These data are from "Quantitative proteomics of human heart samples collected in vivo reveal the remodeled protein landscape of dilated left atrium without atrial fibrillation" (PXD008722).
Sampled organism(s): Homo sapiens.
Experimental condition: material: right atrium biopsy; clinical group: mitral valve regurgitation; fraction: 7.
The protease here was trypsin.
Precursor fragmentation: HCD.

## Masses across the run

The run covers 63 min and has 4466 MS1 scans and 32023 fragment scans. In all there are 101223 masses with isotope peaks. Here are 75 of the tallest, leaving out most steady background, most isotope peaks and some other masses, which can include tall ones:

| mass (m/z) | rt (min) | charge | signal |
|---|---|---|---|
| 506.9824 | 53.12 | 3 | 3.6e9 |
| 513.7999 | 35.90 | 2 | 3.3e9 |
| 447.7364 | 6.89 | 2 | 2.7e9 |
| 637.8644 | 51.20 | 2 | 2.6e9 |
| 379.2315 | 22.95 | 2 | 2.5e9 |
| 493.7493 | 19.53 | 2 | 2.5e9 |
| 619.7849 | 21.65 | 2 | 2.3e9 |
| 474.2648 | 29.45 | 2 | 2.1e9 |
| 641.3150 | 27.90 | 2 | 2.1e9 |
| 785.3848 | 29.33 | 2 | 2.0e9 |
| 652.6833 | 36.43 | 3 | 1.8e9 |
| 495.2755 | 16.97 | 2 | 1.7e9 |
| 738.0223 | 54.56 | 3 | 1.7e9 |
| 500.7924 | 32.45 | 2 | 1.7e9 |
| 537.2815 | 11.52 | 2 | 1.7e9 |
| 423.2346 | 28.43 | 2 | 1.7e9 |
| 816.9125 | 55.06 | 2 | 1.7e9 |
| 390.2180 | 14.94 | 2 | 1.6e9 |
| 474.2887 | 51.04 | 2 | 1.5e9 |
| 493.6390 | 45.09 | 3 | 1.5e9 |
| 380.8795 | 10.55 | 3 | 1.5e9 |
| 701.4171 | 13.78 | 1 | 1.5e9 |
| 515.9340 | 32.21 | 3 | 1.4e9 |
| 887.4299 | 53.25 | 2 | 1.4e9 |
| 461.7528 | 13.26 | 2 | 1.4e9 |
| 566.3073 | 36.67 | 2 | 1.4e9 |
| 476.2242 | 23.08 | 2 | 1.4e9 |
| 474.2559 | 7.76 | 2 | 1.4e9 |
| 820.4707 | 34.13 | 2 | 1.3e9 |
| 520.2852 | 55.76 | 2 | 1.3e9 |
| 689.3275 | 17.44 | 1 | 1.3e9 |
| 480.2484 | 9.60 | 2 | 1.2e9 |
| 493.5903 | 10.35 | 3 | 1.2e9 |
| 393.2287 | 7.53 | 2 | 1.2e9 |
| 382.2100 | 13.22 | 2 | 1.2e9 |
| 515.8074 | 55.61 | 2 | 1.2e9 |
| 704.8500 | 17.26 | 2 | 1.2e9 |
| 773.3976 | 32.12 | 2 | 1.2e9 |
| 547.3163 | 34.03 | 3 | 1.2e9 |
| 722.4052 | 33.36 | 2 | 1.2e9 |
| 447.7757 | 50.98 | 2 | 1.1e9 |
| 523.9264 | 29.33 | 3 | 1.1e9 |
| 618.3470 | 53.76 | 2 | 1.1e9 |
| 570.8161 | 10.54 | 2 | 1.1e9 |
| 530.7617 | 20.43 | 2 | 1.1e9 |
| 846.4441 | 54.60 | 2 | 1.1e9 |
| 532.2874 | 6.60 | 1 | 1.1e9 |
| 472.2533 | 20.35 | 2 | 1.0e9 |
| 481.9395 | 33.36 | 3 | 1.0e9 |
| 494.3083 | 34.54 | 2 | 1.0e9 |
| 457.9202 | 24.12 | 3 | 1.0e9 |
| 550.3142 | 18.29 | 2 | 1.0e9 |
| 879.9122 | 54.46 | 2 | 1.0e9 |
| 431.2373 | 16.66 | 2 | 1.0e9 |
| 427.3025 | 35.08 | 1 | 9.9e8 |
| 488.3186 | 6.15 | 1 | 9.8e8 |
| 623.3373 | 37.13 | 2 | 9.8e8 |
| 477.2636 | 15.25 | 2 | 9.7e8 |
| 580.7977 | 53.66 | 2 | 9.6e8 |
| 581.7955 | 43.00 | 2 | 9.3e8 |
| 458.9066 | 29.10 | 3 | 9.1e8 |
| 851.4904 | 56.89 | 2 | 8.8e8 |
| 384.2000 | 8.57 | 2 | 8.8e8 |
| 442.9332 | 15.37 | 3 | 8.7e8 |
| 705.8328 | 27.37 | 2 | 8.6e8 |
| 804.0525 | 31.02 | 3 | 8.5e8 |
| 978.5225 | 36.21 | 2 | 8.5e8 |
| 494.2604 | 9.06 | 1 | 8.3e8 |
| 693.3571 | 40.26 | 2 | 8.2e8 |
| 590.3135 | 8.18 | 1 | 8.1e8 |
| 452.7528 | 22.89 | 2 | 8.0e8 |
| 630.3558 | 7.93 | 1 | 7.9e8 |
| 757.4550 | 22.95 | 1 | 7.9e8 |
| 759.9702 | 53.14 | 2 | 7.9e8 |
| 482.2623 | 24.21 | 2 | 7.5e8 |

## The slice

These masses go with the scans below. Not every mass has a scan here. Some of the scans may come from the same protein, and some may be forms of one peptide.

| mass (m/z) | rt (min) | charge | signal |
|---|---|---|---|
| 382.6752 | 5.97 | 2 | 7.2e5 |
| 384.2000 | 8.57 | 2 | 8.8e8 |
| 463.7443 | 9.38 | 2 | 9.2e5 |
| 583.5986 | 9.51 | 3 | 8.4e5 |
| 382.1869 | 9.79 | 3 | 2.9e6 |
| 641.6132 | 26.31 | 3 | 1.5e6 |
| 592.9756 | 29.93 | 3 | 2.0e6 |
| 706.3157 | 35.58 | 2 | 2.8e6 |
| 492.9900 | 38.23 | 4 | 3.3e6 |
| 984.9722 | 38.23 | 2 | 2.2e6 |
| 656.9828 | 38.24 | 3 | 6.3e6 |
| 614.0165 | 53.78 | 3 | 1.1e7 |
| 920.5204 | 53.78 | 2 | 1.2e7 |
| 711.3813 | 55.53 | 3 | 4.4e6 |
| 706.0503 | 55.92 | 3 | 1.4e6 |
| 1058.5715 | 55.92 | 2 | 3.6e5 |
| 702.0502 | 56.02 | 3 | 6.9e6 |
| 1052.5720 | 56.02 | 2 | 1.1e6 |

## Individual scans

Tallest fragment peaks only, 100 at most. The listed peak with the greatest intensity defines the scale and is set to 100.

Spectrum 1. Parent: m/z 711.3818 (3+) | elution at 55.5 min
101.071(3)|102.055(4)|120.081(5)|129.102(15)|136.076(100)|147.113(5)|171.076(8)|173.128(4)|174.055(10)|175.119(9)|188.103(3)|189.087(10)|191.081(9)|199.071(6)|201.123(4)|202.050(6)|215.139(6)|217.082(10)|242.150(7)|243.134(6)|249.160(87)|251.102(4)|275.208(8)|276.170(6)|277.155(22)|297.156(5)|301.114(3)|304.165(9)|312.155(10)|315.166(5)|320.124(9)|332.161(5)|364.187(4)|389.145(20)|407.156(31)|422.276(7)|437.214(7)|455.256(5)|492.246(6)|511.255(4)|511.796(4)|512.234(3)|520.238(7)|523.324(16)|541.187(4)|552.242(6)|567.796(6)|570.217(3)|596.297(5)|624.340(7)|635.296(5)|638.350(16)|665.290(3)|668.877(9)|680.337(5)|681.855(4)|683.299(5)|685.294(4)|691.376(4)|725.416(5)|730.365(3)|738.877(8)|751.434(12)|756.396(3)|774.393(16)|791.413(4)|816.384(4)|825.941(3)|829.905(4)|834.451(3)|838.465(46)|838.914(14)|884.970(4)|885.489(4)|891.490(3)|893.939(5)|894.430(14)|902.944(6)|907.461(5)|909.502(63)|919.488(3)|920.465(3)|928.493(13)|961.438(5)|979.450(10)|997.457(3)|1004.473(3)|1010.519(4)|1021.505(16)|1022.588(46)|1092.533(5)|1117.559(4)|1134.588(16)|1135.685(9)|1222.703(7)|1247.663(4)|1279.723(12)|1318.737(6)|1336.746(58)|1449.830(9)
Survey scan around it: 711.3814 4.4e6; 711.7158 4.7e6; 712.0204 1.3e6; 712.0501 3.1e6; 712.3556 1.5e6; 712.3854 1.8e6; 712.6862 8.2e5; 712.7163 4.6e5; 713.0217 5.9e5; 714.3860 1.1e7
Peak annotations: [(147.113, "y1"), (275.208, "y2"), (422.276, "y3"), (523.324, "y4"), (638.350, "y5"), (751.434, "y6"), (838.465, "y7"), (909.502, "y8"), (455.256, "y8++"), (1022.588, "y9"), (511.796, "y9++"), (1222.703, "y11"), (1279.723, "y12"), (1336.746, "y13"), (668.877, "y13++"), (1449.830, "y14"), (725.416, "y14++"), (834.451, "y15++"), (884.970, "y16++"), (928.493, "y17++"), (277.155, "b2"), (364.187, "b3"), (683.299, "b5"), (997.457, "b9"), (129.102, "y1-H2O"), (891.490, "y8-H2O"), (1318.737, "y13-H2O"), (825.941, "y15-NH3++"), (919.488, "y17-H2O++"), (665.290, "b5-H2O"), (979.450, "b9-H2O"), (1092.533, "b10-H2O"), (249.160, "a2"), (171.076, "int ST-H2O"), (173.128, "int SI-CO"), (189.087, "int ST"), (199.071, "int DT-H2O"), (201.123, "int SI"), (217.082, "int DT"), (251.102, "int YS"), (276.170, "int FK"), (304.165, "int W(diox)I-CO"), (315.166, "int IGGS"), (320.124, "int TW(diox)"), (332.161, "int W(diox)I"), (389.145, "int STW(diox)-H2O"), (407.156, "int STW(diox)"), (492.246, "int DTFK"), (520.238, "int STW(diox)I"), (570.217, "int YSTW(diox)"), (120.081, "imm. F"), (136.076, "imm. Y")]
Ranking:
* LYSTW(diox)IGGSILASLDTFKK [0.90]
From: Alpha-centractin (ACTR1A, P61163) (or a close relative)

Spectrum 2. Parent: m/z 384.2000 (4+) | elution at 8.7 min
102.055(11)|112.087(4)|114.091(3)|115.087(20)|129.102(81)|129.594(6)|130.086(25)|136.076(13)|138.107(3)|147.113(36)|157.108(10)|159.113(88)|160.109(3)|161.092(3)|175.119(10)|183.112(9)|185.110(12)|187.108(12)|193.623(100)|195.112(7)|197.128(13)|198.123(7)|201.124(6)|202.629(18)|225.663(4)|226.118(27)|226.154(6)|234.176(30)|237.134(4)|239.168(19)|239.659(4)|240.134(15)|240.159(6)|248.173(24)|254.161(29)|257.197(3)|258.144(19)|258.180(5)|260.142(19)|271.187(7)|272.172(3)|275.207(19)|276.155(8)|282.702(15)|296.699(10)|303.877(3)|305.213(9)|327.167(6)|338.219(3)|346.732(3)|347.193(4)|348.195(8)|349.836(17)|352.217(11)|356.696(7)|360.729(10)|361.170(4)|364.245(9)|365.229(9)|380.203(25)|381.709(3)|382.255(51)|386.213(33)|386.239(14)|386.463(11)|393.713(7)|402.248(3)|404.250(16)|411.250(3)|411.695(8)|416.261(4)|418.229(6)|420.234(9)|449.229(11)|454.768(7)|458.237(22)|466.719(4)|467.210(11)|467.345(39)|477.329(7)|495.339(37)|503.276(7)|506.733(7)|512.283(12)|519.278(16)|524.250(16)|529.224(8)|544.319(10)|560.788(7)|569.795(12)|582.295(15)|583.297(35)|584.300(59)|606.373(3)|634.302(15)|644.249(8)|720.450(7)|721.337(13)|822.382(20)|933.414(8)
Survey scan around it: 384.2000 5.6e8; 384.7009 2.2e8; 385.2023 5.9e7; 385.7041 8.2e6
Peak annotations: no ion series assigned
Ranking: unassigned

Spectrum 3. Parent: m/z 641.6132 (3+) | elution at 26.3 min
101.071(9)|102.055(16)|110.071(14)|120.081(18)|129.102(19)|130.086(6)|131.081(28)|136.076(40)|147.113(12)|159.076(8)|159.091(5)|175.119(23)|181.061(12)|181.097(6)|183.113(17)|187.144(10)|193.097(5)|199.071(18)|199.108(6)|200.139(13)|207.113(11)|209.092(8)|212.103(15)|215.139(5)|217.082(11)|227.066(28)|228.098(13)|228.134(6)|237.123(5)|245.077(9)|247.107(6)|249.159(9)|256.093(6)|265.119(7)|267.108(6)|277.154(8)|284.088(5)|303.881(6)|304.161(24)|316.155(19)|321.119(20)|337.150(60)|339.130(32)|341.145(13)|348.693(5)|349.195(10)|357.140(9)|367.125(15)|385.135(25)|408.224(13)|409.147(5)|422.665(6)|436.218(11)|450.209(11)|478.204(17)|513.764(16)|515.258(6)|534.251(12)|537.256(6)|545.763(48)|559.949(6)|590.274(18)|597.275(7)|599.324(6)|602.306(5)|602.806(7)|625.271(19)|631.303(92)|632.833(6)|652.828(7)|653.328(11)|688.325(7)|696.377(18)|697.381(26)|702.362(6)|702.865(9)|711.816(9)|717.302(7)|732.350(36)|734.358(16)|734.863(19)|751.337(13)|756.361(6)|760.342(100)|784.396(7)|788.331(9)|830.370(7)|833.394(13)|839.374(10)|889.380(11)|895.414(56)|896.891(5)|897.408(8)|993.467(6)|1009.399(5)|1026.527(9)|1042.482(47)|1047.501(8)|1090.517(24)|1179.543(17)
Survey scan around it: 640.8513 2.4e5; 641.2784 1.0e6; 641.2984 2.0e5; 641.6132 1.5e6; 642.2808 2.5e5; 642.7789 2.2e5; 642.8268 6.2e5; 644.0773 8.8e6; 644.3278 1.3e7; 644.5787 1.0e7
Peak annotations: [(175.119, "y1"), (304.161, "y2"), (534.251, "y4"), (631.303, "y5"), (316.155, "y5++"), (732.350, "y6"), (895.414, "y7"), (1042.482, "y8"), (1179.543, "y9"), (590.274, "y9++"), (711.816, "y11++"), (760.342, "y12++"), (839.374, "y14++"), (896.891, "y15++"), (245.077, "b2"), (751.337, "y12-H2O++"), (830.370, "y14-H2O++"), (227.066, "b2-H2O"), (284.088, "b3-H2O"), (385.135, "b4-H2O"), (1009.399, "b9-H2O"), (102.055, "a1"), (217.082, "a2"), (131.081, "int GT-CO"), (159.076, "int GT"), (181.097, "int TP-H2O"), (199.108, "int TP"), (212.103, "int PN"), (237.123, "int YT-CO"), (247.107, "int YT-H2O"), (265.119, "int YT"), (267.108, "int EH"), (341.145, "int PNE"), (478.204, "int PNEH"), (625.271, "int PNEHF"), (788.331, "int PNEHFY"), (110.071, "imm. H"), (120.081, "imm. F"), (136.076, "imm. Y")]
Ranking:
* EDGTPNEHFYTPTEER at M+1 [0.99]
From: Isoform 6 of Titin (TTN, Q8WZ42-6)

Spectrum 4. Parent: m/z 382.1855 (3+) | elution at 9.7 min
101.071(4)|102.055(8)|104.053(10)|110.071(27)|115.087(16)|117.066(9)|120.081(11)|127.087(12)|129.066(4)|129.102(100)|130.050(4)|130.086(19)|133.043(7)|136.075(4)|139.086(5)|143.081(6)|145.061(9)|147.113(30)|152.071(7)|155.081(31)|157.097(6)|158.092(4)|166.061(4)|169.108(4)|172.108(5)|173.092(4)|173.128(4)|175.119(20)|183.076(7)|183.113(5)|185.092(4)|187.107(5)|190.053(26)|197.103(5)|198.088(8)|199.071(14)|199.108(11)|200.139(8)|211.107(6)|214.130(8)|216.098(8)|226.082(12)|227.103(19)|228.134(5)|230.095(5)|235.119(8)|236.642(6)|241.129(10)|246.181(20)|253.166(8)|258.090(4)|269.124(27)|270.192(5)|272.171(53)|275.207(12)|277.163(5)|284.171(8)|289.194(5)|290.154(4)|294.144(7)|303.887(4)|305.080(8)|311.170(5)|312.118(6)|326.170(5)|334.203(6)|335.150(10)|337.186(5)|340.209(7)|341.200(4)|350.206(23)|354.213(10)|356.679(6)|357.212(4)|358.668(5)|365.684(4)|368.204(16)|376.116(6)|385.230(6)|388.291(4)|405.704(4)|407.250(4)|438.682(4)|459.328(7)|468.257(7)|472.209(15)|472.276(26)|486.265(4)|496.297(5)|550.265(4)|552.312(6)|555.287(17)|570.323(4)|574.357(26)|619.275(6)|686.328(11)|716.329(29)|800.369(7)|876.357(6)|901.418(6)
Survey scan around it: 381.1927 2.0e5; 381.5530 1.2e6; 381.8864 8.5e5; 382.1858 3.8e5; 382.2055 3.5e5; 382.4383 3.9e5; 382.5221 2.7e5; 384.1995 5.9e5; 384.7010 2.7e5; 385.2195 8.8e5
Peak annotations: [(147.113, "y1"), (284.171, "y2"), (468.257, "y4"), (555.287, "y5"), (686.328, "y6"), (800.369, "y7"), (901.418, "y8"), (145.061, "b2"), (129.102, "y1-H2O"), (130.086, "y1-NH3"), (117.066, "a2"), (104.053, "imm. M"), (110.071, "imm. H")]
Ranking:
* SGVTNMSSPHK [0.99]
From: TBC1 domain family member 13 (TBC1D13, Q9NVG8)

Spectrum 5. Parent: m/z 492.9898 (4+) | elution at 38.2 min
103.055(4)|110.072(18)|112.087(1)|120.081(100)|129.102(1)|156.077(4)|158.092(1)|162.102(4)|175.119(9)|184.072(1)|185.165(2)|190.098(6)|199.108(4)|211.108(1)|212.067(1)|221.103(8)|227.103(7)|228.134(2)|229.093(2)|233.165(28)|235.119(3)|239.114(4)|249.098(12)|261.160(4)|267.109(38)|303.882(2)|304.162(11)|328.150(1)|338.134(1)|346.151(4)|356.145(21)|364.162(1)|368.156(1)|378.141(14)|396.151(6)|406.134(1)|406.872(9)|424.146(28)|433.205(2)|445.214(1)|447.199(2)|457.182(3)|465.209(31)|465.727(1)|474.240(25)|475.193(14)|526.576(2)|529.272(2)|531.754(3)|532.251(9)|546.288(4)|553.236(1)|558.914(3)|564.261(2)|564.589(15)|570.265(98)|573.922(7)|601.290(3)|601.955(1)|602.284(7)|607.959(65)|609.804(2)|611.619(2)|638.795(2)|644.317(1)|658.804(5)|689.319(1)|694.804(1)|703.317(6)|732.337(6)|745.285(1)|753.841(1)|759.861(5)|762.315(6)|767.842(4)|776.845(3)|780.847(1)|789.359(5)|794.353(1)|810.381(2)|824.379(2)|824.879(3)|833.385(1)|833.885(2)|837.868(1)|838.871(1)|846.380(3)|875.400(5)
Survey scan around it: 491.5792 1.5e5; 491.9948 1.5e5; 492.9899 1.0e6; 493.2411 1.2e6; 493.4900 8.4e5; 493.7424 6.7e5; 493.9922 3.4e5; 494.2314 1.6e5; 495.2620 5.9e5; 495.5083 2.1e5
Peak annotations: [(175.119, "y1"), (304.162, "y2"), (433.205, "y3"), (546.288, "y4"), (474.240, "y7++"), (531.754, "y8++"), (609.804, "y9++"), (406.872, "y9+++"), (445.214, "y10+++"), (532.251, "y12+++"), (570.265, "y13+++"), (607.959, "y14+++"), (261.160, "b2"), (158.092, "y1-NH3"), (465.727, "y7-NH3++"), (601.290, "y9-NH3++"), (658.804, "y10-NH3++"), (732.337, "y11-NH3++"), (789.359, "y12-NH3++"), (846.380, "y13-NH3++"), (759.861, "b12-H2O++"), (824.879, "b13-NH3++"), (233.165, "a2"), (228.134, "int LN"), (229.093, "int NN"), (112.087, "imm. R-NH3"), (120.081, "imm. F")]
Ranking:
* FLNNFDRDMNRLEER [0.99]
From: 1,4-alpha-glucan-branching enzyme (GBE1, Q04446)

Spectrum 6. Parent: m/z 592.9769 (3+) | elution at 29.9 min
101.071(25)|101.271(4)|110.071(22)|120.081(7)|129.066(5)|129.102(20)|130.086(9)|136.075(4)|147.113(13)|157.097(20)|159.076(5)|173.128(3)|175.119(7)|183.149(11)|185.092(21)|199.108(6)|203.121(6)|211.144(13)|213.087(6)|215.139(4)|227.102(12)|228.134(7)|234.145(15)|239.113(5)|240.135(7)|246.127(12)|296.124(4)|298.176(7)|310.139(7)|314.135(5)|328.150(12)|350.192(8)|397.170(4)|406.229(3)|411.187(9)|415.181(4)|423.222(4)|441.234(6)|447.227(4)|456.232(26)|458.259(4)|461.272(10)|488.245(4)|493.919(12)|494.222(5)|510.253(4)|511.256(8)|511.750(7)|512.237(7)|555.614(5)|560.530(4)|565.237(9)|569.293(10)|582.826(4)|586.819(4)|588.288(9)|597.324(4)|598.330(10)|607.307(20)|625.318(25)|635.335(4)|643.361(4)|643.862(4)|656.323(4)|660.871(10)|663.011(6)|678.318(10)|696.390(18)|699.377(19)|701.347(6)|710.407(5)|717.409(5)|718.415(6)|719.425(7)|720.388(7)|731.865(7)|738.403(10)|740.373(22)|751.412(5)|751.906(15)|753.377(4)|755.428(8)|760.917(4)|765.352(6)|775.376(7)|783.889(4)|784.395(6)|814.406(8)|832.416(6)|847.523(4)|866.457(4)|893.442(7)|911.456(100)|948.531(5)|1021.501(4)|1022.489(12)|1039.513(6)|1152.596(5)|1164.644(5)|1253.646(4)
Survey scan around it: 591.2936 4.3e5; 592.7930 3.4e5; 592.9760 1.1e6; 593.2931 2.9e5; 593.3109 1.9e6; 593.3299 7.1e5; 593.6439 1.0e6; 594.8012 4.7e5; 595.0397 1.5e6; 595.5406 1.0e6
Peak annotations: [(147.113, "y1"), (234.145, "y2"), (461.272, "y4"), (598.330, "y5"), (699.377, "y6"), (350.192, "y6++"), (814.406, "y7"), (911.456, "y8"), (456.232, "y8++"), (1039.513, "y9"), (1152.596, "y10"), (1253.646, "y11"), (740.373, "y13++"), (493.919, "y13+++"), (783.889, "y14++"), (832.416, "y15++"), (211.144, "b2"), (298.176, "b3"), (625.318, "b6"), (738.403, "b7"), (866.457, "b8"), (129.102, "y1-H2O"), (130.086, "y1-NH3"), (893.442, "y8-H2O"), (447.227, "y8-H2O++"), (1021.501, "y9-H2O"), (1022.489, "y9-NH3"), (511.256, "y9-H2O++"), (511.750, "y9-NH3++"), (731.865, "y13-NH3++"), (775.376, "y14-NH3++"), (607.307, "b6-H2O"), (720.388, "b7-H2O"), (183.149, "a2"), (597.324, "a6"), (710.407, "a7"), (157.097, "int PS-CO"), (185.092, "int PS"), (199.108, "int PE-CO"), (213.087, "int PD"), (215.139, "int TL"), (227.102, "int PE"), (228.134, "int NI"), (239.113, "int TH"), (296.124, "int SPE-H2O"), (310.139, "int PET-H2O"), (314.135, "int SPE"), (328.150, "int PET"), (411.187, "int PSPE"), (415.181, "int SPET"), (441.234, "int PETL"), (512.237, "int PSPET"), (565.237, "int PDTHN"), (569.293, "int PETLQ"), (678.318, "int PDTHNI"), (101.071, "imm. Q"), (110.071, "imm. H"), (784.395, "y14++ M+1")]
Ranking:
* IPSPETLQPDTHNISK [0.99]
From: Isoform 6 of Titin (TTN, Q8WZ42-6)

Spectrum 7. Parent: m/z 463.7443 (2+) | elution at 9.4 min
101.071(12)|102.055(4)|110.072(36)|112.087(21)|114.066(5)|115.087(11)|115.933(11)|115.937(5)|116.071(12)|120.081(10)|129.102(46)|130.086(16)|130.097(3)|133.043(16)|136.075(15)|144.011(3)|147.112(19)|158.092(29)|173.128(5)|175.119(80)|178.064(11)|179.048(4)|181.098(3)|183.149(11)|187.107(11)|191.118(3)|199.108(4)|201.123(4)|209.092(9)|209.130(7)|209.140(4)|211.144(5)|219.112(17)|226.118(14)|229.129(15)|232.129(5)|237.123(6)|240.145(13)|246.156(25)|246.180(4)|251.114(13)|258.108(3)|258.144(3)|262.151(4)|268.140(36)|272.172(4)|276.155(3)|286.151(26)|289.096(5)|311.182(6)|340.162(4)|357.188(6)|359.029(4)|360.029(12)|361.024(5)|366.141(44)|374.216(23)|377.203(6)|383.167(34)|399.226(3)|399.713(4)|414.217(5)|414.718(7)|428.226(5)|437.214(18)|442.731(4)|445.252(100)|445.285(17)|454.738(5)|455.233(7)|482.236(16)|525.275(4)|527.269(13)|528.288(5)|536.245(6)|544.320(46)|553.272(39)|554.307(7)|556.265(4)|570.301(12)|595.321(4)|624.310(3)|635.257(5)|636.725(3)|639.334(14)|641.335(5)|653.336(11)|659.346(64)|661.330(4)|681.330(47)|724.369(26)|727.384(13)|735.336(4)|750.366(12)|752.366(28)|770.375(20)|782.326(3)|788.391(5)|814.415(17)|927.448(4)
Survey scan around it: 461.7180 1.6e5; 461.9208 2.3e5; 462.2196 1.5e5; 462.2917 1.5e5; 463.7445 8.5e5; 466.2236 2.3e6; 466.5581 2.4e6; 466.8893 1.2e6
Peak annotations: [(175.119, "y1"), (246.156, "y2"), (374.216, "y3"), (445.252, "y4"), (544.320, "y5"), (659.346, "y6"), (268.140, "b2"), (383.167, "b3"), (482.236, "b4"), (553.272, "b5"), (681.330, "b6"), (752.366, "b7"), (158.092, "y1-NH3"), (229.129, "y2-NH3"), (357.188, "y3-NH3"), (428.226, "y4-NH3"), (641.335, "y6-H2O"), (399.226, "y7-H2O++"), (399.713, "y7-NH3++"), (251.114, "b2-NH3"), (366.141, "b3-NH3"), (536.245, "b5-NH3"), (735.336, "b7-NH3"), (240.145, "a2"), (525.275, "a5"), (653.336, "a6"), (724.369, "a7"), (454.738, "prec-H2O++"), (455.233, "prec-NH3++"), (101.071, "imm. Q"), (112.087, "imm. R-NH3")]
Ranking:
* (pyro)-QRDVAQAR [0.99]
From: Apoptotic chromatin condensation inducer in the nucleus (ACIN1, Q9UKV3)

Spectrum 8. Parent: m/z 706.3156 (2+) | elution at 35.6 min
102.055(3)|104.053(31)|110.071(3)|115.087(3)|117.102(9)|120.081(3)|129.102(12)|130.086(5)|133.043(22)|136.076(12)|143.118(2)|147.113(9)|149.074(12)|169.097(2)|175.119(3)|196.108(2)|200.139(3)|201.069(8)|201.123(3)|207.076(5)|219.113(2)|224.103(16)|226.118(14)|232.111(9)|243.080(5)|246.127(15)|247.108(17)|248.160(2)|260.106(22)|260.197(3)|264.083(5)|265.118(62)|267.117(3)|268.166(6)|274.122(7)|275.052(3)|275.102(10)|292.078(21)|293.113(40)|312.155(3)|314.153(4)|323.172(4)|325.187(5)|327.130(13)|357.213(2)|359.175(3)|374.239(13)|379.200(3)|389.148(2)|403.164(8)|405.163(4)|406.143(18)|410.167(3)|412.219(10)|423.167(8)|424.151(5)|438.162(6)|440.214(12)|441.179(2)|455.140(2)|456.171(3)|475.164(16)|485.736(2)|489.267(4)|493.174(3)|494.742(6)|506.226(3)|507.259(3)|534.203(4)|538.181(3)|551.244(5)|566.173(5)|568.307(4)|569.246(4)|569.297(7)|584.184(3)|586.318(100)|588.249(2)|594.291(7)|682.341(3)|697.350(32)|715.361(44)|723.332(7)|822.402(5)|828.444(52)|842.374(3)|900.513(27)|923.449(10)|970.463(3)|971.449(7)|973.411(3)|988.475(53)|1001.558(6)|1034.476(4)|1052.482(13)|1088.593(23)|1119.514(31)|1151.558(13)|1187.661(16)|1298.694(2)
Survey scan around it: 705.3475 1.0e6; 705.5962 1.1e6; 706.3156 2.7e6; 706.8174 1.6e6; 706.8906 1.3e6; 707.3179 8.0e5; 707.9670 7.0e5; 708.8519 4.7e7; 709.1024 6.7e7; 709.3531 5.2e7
Peak annotations: [(147.113, "y1"), (260.197, "y2"), (374.239, "y3"), (489.267, "y4"), (586.318, "y5"), (715.361, "y6"), (828.444, "y7"), (988.475, "y8"), (494.742, "y8++"), (1119.514, "y9"), (293.113, "b2"), (424.151, "b3"), (584.184, "b4"), (129.102, "y1-H2O"), (130.086, "y1-NH3"), (357.213, "y3-NH3"), (568.307, "y5-H2O"), (569.297, "y5-NH3"), (697.350, "y6-H2O"), (970.463, "y8-H2O"), (971.449, "y8-NH3"), (485.736, "y8-H2O++"), (275.102, "b2-H2O"), (406.143, "b3-H2O"), (566.173, "b4-H2O"), (102.055, "a1"), (265.118, "a2"), (246.127, "int C(cam)I-CO"), (264.083, "int MC(cam)-CO"), (274.122, "int C(cam)I"), (292.078, "int MC(cam)"), (327.130, "int PDN"), (403.164, "int C(cam)IE"), (405.163, "int MC(cam)I"), (440.214, "int PDNI"), (455.140, "int YMC(cam)"), (456.171, "int EPDN"), (534.203, "int MC(cam)IE"), (104.053, "imm. M"), (133.043, "imm. C(cam)"), (136.076, "imm. Y")]
Ranking:
* EYMC(cam)IEPDNIK [0.99]
From: Isoform 6 of Titin (TTN, Q8WZ42-6)

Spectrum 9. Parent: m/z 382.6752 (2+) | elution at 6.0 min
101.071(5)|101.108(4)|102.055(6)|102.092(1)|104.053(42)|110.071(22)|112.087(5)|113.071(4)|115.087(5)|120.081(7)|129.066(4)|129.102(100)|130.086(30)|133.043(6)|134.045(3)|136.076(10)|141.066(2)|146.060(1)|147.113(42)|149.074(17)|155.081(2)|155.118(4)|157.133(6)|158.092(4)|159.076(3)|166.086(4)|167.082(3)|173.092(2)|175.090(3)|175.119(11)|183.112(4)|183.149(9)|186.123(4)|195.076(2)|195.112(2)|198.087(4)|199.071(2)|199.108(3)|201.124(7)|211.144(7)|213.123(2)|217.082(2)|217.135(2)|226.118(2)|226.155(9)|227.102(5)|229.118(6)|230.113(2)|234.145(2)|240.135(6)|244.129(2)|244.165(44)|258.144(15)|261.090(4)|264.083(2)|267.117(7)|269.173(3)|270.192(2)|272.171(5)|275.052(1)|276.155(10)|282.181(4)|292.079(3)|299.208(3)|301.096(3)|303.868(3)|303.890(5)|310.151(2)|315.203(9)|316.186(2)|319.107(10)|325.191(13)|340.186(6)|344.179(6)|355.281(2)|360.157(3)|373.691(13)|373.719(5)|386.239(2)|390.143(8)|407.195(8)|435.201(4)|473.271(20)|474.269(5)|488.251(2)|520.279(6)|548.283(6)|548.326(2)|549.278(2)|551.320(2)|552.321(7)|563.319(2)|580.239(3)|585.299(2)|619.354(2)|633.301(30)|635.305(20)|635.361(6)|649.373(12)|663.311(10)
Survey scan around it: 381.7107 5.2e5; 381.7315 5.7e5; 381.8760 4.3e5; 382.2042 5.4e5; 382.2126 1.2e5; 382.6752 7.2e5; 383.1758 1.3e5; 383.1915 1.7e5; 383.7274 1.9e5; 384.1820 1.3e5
Peak annotations: [(147.113, "y1"), (244.165, "y2"), (315.203, "y3"), (386.239, "y4"), (473.271, "y5"), (633.301, "y6"), (292.079, "b2"), (129.102, "y1-H2O"), (130.086, "y1-NH3"), (226.155, "y2-H2O"), (264.083, "a2"), (230.113, "int SAA"), (240.135, "int AAP"), (301.096, "int C(cam)SA-H2O"), (319.107, "int C(cam)SA"), (390.143, "int C(cam)SAA"), (101.108, "imm. K"), (104.053, "imm. M"), (133.043, "imm. C(cam)")]
Ranking:
* MC(cam)SAAPK [0.99]
From: TBC1 domain family member 7 (TBC1D7, Q9P0N9)

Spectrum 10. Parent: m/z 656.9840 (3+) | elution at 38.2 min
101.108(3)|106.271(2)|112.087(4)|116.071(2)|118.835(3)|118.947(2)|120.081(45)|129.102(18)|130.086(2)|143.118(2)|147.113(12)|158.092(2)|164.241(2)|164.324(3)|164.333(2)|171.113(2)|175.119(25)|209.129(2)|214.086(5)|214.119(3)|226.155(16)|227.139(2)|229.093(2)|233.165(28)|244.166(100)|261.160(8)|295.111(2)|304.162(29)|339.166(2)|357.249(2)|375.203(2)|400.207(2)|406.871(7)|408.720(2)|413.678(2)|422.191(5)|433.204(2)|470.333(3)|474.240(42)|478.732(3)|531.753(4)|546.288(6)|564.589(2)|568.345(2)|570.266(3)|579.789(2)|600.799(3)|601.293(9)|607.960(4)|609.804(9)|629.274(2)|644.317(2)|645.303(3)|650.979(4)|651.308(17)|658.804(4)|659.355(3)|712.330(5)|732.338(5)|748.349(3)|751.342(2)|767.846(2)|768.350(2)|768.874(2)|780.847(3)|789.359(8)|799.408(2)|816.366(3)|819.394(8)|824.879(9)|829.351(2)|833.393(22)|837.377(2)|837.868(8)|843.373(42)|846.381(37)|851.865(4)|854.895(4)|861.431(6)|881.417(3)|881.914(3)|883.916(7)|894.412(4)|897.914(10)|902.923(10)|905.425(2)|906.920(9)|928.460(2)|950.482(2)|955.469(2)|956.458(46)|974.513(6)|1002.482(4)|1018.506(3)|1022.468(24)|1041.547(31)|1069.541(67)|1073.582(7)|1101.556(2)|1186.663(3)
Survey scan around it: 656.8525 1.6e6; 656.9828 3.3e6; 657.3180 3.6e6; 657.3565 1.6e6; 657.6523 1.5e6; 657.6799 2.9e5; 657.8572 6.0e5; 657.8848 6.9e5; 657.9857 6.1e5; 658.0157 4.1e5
The same neutral mass as scan 5, in a different charge state and at about the same time. Shared peaks include scan 5's y2, y3, y4, y7++, y8++, y9++, y13+++ and y14+++.
Peak annotations: [(175.119, "y1"), (304.162, "y2"), (433.204, "y3"), (546.288, "y4"), (408.720, "y6++"), (474.240, "y7++"), (531.753, "y8++"), (609.804, "y9++"), (854.895, "y13++"), (570.266, "y13+++"), (607.960, "y14+++"), (261.160, "b2"), (375.203, "b3"), (751.342, "b6"), (1022.468, "b8"), (712.330, "b11++"), (768.874, "b12++"), (833.393, "b13++"), (897.914, "b14++"), (158.092, "y1-NH3"), (799.408, "y6-NH3"), (400.207, "y6-NH3++"), (600.799, "y9-H2O++"), (601.293, "y9-NH3++"), (658.804, "y10-NH3++"), (732.338, "y11-NH3++"), (789.359, "y12-NH3++"), (846.381, "y13-NH3++"), (902.923, "y14-NH3++"), (824.879, "b13-NH3++"), (233.165, "a2"), (650.979, "prec-H2O+++"), (651.308, "prec-NH3+++"), (229.093, "int NN"), (112.087, "imm. R-NH3"), (120.081, "imm. F")]
Ranking:
* FLNNFDRDMNRLEER [0.99]
From: 1,4-alpha-glucan-branching enzyme (GBE1, Q04446)
Another precursor seems to contribute: GRDWNVDLIPK (2+), giving y1 147.113, y2 244.166, y3 357.249, y4 470.333, b7 843.373, b8 956.458, b9 1069.541

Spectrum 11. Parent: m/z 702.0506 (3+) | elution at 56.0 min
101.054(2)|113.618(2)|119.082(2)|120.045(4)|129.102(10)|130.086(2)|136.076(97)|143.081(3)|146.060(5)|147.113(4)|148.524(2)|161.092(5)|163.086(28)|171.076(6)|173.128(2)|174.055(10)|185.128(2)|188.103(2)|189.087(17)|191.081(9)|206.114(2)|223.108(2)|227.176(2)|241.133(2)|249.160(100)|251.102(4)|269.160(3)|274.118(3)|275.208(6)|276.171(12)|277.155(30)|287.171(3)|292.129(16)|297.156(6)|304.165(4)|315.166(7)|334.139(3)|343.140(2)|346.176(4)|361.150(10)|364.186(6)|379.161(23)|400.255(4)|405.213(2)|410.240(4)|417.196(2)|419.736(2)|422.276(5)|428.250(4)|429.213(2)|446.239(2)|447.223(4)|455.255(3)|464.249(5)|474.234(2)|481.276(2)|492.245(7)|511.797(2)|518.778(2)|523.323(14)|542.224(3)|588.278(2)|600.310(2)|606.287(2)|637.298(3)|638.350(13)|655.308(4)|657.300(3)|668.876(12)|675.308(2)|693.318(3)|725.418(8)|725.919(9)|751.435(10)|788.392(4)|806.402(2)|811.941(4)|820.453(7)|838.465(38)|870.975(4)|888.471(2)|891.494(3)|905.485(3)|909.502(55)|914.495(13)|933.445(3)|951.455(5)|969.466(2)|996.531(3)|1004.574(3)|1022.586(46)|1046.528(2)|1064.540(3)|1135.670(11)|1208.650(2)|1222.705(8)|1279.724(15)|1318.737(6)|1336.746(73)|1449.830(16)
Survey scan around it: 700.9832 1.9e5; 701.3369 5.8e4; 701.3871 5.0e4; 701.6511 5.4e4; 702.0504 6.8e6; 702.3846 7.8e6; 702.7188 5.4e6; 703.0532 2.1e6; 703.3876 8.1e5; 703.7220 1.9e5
Relative to scan 1, this peptide measures about 27.99 Da lighter. The peaks in common include that scan's y9, y9++, y11, y12, y13, y13++, y14 and y14++. Moved by the same mass, divided by the ion's charge: scan 1's b5 to 655.308, b9 to 969.466, y15++ to 820.453, y16++ to 870.975, y17++ to 914.495.
Peak annotations: [(147.113, "y1"), (275.208, "y2"), (422.276, "y3"), (523.323, "y4"), (638.350, "y5"), (751.435, "y6"), (838.465, "y7"), (419.736, "y7++"), (909.502, "y8"), (455.255, "y8++"), (1022.586, "y9"), (511.797, "y9++"), (1135.670, "y10"), (1222.705, "y11"), (1279.724, "y12"), (1336.746, "y13"), (668.876, "y13++"), (1449.830, "y14"), (725.418, "y14++"), (820.453, "y15++"), (870.975, "y16++"), (914.495, "y17++"), (277.155, "b2"), (364.186, "b3"), (655.308, "b5"), (969.466, "b9"), (129.102, "y1-H2O"), (130.086, "y1-NH3"), (891.494, "y8-H2O"), (1004.574, "y9-H2O"), (1318.737, "y13-H2O"), (811.941, "y15-NH3++"), (905.485, "y17-H2O++"), (346.176, "b3-H2O"), (447.223, "b4-H2O"), (637.298, "b5-H2O"), (951.455, "b9-H2O"), (1064.540, "b10-H2O"), (249.160, "a2"), (161.092, "int ST-CO"), (171.076, "int ST-H2O"), (185.128, "int LA"), (189.087, "int ST"), (223.108, "int YS-CO"), (227.176, "int IL"), (251.102, "int YS"), (274.118, "int TW(kyn)-H2O"), (276.171, "int FK"), (292.129, "int TW(kyn)"), (304.165, "int W(kyn)I"), (315.166, "int IGGS"), (361.150, "int STW(kyn)-H2O"), (379.161, "int STW(kyn)"), (405.213, "int TW(kyn)I"), (417.196, "int SLDT"), (492.245, "int STW(kyn)I"), (542.224, "int YSTW(kyn)"), (136.076, "imm. Y"), (725.919, "y14++ M+1")]
Ranking:
* LYSTW(kyn)IGGSILASLDTFKK [0.90]
From: Alpha-centractin (ACTR1A, P61163) (or a close relative)

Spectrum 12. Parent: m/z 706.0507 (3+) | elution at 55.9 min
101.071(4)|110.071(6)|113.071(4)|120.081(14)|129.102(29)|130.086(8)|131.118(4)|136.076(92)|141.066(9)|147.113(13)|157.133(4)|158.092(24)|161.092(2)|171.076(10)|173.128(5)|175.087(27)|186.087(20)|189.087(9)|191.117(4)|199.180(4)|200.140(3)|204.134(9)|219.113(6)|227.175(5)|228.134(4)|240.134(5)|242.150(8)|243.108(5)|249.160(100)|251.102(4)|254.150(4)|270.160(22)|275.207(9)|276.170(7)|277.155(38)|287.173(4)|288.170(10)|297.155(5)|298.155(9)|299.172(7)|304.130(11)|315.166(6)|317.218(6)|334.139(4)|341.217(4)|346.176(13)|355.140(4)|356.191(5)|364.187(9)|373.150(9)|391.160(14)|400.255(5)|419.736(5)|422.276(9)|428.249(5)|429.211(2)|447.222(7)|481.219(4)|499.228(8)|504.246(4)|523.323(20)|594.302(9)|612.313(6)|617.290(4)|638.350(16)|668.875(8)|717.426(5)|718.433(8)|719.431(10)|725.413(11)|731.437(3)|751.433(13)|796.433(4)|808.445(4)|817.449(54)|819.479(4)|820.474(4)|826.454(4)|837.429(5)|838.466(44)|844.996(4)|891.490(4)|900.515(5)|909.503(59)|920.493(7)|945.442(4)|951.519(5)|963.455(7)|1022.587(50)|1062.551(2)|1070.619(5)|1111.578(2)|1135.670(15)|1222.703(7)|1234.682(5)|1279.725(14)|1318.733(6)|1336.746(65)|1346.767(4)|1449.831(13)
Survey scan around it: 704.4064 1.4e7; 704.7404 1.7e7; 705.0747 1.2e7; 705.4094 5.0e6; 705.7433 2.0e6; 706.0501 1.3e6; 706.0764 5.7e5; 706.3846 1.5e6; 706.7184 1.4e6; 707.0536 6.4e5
Against scan 11, the neutral mass is about 12.00 Da heavier. The peaks in common include that scan's y9, y10, y11, y12, y13, y13++, y14 and y14++. Shifted by that mass, divided by the ion's charge: scan 11's y15++ to 826.454, y17++ to 920.493.
Peak annotations: [(147.113, "y1"), (275.207, "y2"), (422.276, "y3"), (523.323, "y4"), (638.350, "y5"), (751.433, "y6"), (838.466, "y7"), (419.736, "y7++"), (909.503, "y8"), (1022.587, "y9"), (1135.670, "y10"), (1222.703, "y11"), (1279.725, "y12"), (1336.746, "y13"), (668.875, "y13++"), (1449.831, "y14"), (725.413, "y14++"), (826.454, "y15++"), (920.493, "y17++"), (277.155, "b2"), (364.187, "b3"), (129.102, "y1-H2O"), (130.086, "y1-NH3"), (891.490, "y8-H2O"), (1318.733, "y13-H2O"), (817.449, "y15-H2O++"), (346.176, "b3-H2O"), (447.222, "b4-H2O"), (963.455, "b9-H2O"), (249.160, "a2"), (161.092, "int ST-CO"), (171.076, "int ST-H2O"), (189.087, "int ST"), (199.180, "int IL-CO"), (227.175, "int IL"), (228.134, "int IGG"), (251.102, "int YS"), (276.170, "int FK"), (304.130, "int TW(ox)"), (315.166, "int IGGS"), (373.150, "int STW(ox)-H2O"), (391.160, "int STW(ox)"), (504.246, "int STW(ox)I"), (120.081, "imm. F"), (136.076, "imm. Y")]
Ranking:
* LYSTW(ox)IGGSILASLDTFKK [0.90]
From: Alpha-centractin (ACTR1A, P61163) (or a close relative)

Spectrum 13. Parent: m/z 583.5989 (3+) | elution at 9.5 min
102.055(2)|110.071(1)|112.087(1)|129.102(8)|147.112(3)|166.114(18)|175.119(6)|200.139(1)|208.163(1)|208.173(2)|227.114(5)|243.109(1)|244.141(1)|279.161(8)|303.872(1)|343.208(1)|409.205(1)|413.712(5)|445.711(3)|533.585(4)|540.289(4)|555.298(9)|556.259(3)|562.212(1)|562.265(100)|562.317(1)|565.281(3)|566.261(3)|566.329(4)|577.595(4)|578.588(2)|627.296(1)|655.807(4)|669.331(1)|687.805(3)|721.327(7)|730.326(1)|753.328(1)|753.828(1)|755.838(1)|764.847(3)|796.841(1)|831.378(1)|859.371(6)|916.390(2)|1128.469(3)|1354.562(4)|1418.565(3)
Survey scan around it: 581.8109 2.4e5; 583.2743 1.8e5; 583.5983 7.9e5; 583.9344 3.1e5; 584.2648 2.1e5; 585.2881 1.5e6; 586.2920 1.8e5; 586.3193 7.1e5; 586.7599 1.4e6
Peak annotations: [(175.119, "y1"), (166.114, "y2++"), (279.161, "y4++"), (445.711, "y7++"), (687.805, "y13++"), (753.328, "y14++"), (831.378, "y15++"), (244.141, "b2"), (730.326, "b8"), (859.371, "b9"), (916.390, "b10"), (1418.565, "b14"), (540.289, "y4-NH3"), (669.331, "y5-NH3"), (413.712, "y7-CH4SO++"), (655.807, "y13-CH4SO++"), (721.327, "y14-CH4SO++"), (227.114, "b2-NH3"), (1128.469, "b12-CH4SO"), (1354.562, "b14-CH4SO"), (562.265, "prec-CH4SO+++"), (577.595, "prec-H2O+++"), (102.055, "imm. E"), (112.087, "imm. R-NH3"), (753.828, "y14++ M+1")]
Ranking:
* SRMGPSGGEGM(ox)EPERR [0.99]
From: LIM and SH3 domain protein 1 (LASP1, Q14847)

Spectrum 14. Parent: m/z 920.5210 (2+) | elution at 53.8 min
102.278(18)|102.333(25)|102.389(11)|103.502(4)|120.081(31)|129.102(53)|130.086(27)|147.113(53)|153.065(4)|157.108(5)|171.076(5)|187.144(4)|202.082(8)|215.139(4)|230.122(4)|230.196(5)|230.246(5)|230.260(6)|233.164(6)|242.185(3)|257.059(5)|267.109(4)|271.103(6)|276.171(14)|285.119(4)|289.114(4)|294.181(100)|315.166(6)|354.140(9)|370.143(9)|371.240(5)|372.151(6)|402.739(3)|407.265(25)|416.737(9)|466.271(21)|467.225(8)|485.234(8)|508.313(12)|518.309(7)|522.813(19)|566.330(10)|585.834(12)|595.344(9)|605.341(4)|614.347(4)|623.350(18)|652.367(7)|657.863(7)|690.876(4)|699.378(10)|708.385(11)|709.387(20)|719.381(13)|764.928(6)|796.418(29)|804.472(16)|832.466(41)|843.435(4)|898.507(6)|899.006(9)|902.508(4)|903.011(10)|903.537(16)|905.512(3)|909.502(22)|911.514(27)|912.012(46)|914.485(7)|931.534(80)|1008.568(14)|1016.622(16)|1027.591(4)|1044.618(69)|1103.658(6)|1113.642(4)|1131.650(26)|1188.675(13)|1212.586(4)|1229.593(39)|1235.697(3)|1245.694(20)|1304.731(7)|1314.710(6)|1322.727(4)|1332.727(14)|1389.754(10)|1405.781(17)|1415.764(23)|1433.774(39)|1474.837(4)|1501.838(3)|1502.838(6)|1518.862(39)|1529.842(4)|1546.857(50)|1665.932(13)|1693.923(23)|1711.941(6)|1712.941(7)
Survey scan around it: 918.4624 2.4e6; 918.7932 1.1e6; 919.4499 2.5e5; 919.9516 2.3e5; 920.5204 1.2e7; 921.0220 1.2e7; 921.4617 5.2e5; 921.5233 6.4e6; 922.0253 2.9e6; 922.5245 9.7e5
Peak annotations: [(147.113, "y1"), (294.181, "y2"), (407.265, "y3"), (508.313, "y4"), (595.344, "y5"), (652.367, "y6"), (709.387, "y7"), (796.418, "y8"), (909.502, "y9"), (1008.568, "y10"), (1235.697, "y12"), (1322.727, "y13"), (371.240, "b3"), (518.309, "b4"), (605.341, "b5"), (719.381, "b6"), (832.466, "b7"), (931.534, "b8"), (466.271, "b8++"), (1044.618, "b9"), (522.813, "b9++"), (1131.650, "b10"), (566.330, "b10++"), (1188.675, "b11"), (1245.694, "b12"), (623.350, "b12++"), (1332.727, "b13"), (1433.774, "b14"), (1546.857, "b15"), (1693.923, "b16"), (129.102, "y1-H2O"), (130.086, "y1-NH3"), (276.171, "y2-H2O"), (1665.932, "y16-H2O"), (1027.591, "b9-NH3"), (1113.642, "b10-H2O"), (585.834, "b11-H2O++"), (614.347, "b12-H2O++"), (1314.710, "b13-H2O"), (657.863, "b13-H2O++"), (1415.764, "b14-H2O"), (708.385, "b14-H2O++"), (1529.842, "b15-NH3"), (764.928, "b15-H2O++"), (804.472, "a7"), (903.537, "a8"), (1016.622, "a9"), (1103.658, "a10"), (1304.731, "a13"), (1405.781, "a14"), (1518.862, "a15"), (911.514, "prec-H2O++"), (912.012, "prec-NH3++"), (187.144, "int TL-CO"), (202.082, "int SN"), (215.139, "int TL"), (289.114, "int SGGS"), (315.166, "int SNI"), (120.081, "imm. F")]
Ranking:
* RTLFSNIVLSGGSTLFK [0.99]
From: Alpha-centractin (ACTR1A, P61163)

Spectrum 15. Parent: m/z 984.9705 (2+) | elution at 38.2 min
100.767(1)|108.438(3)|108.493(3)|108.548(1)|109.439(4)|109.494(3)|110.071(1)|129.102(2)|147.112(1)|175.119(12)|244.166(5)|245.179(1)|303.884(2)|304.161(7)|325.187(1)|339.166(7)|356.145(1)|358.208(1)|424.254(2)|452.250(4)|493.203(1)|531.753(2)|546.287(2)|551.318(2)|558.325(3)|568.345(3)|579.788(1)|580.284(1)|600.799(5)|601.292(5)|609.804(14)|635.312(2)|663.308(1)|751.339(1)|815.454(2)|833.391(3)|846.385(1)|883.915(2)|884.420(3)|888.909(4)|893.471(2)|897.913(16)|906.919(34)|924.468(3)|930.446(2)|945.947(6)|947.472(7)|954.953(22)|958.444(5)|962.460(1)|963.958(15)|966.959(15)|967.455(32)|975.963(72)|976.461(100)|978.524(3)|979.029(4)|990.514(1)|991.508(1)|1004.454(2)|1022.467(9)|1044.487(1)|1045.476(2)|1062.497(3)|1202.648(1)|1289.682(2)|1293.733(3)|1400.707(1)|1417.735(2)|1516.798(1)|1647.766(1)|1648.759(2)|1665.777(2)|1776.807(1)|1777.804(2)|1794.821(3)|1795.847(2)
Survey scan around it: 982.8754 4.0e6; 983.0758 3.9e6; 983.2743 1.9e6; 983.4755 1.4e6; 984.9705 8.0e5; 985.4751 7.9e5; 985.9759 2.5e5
The same neutral mass as scan 5, at another charge and at about the same time. Shared peaks include scan 5's y1, y2, y4, y8++ and y9++.
Peak annotations: [(175.119, "y1"), (304.161, "y2"), (546.287, "y4"), (947.472, "y7"), (1062.497, "y8"), (531.753, "y8++"), (609.804, "y9++"), (751.339, "b6"), (1022.467, "b8"), (1665.777, "b13"), (833.391, "b13++"), (1794.821, "b14"), (897.913, "b14++"), (930.446, "y7-NH3"), (1044.487, "y8-H2O"), (1045.476, "y8-NH3"), (600.799, "y9-H2O++"), (601.292, "y9-NH3++"), (846.385, "y13-NH3++"), (1004.454, "b8-H2O"), (1647.766, "b13-H2O"), (1648.759, "b13-NH3"), (1776.807, "b14-H2O"), (1777.804, "b14-NH3"), (888.909, "b14-H2O++"), (975.963, "prec-H2O++"), (976.461, "prec-NH3++")]
Ranking:
* FLNNFDRDMNRLEER [0.90]
From: 1,4-alpha-glucan-branching enzyme (GBE1, Q04446)

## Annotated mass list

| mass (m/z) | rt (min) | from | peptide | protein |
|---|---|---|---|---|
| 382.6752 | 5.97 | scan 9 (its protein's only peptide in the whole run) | MC(cam)SAAPK | TBC1D7 (rests on one peptide) |
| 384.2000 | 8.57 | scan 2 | unassigned | - |
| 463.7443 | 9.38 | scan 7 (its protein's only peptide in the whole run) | (pyro)-QRDVAQAR | ACIN1 (rests on one peptide) |
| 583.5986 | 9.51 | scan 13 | SRMGPSGGEGM(ox)EPERR | LASP1 |
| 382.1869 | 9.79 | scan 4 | SGVTNMSSPHK | TBC1D13 |
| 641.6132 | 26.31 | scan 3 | EDGTPNEHFYTPTEER at M+1 | TTN |
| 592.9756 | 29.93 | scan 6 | IPSPETLQPDTHNISK | TTN |
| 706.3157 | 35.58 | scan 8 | EYMC(cam)IEPDNIK | TTN |
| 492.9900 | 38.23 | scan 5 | FLNNFDRDMNRLEER | GBE1 |
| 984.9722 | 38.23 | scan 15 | FLNNFDRDMNRLEER | GBE1 |
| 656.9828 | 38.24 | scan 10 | FLNNFDRDMNRLEER | GBE1 |
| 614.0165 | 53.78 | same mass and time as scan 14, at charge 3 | RTLFSNIVLSGGSTLFK | ACTR1A |
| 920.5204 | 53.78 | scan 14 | RTLFSNIVLSGGSTLFK | ACTR1A |
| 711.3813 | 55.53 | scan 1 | LYSTW(diox)IGGSILASLDTFKK | ACTR1A (or a close relative) |
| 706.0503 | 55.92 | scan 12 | LYSTW(ox)IGGSILASLDTFKK | ACTR1A (or a close relative) |
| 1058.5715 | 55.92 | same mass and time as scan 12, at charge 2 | LYSTW(ox)IGGSILASLDTFKK | ACTR1A (or a close relative) |
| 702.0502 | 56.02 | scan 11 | LYSTW(kyn)IGGSILASLDTFKK | ACTR1A (or a close relative) |
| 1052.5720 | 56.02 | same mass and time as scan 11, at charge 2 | LYSTW(kyn)IGGSILASLDTFKK | ACTR1A (or a close relative) |

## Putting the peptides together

- Scans 1, 11, 12 and 14: 2 peptides of Alpha-centractin (ACTR1A, P61163). These scans cover residues 292-308 and 337-355 of its 376 residues. 1 of the peptides could also come from a close relative.
- Scans 3, 6 and 8: 3 peptides of Isoform 6 of Titin (TTN, Q8WZ42-6). These scans cover residues 4649-4664, 5140-5155 and 5416-5426 of its 5604 residues.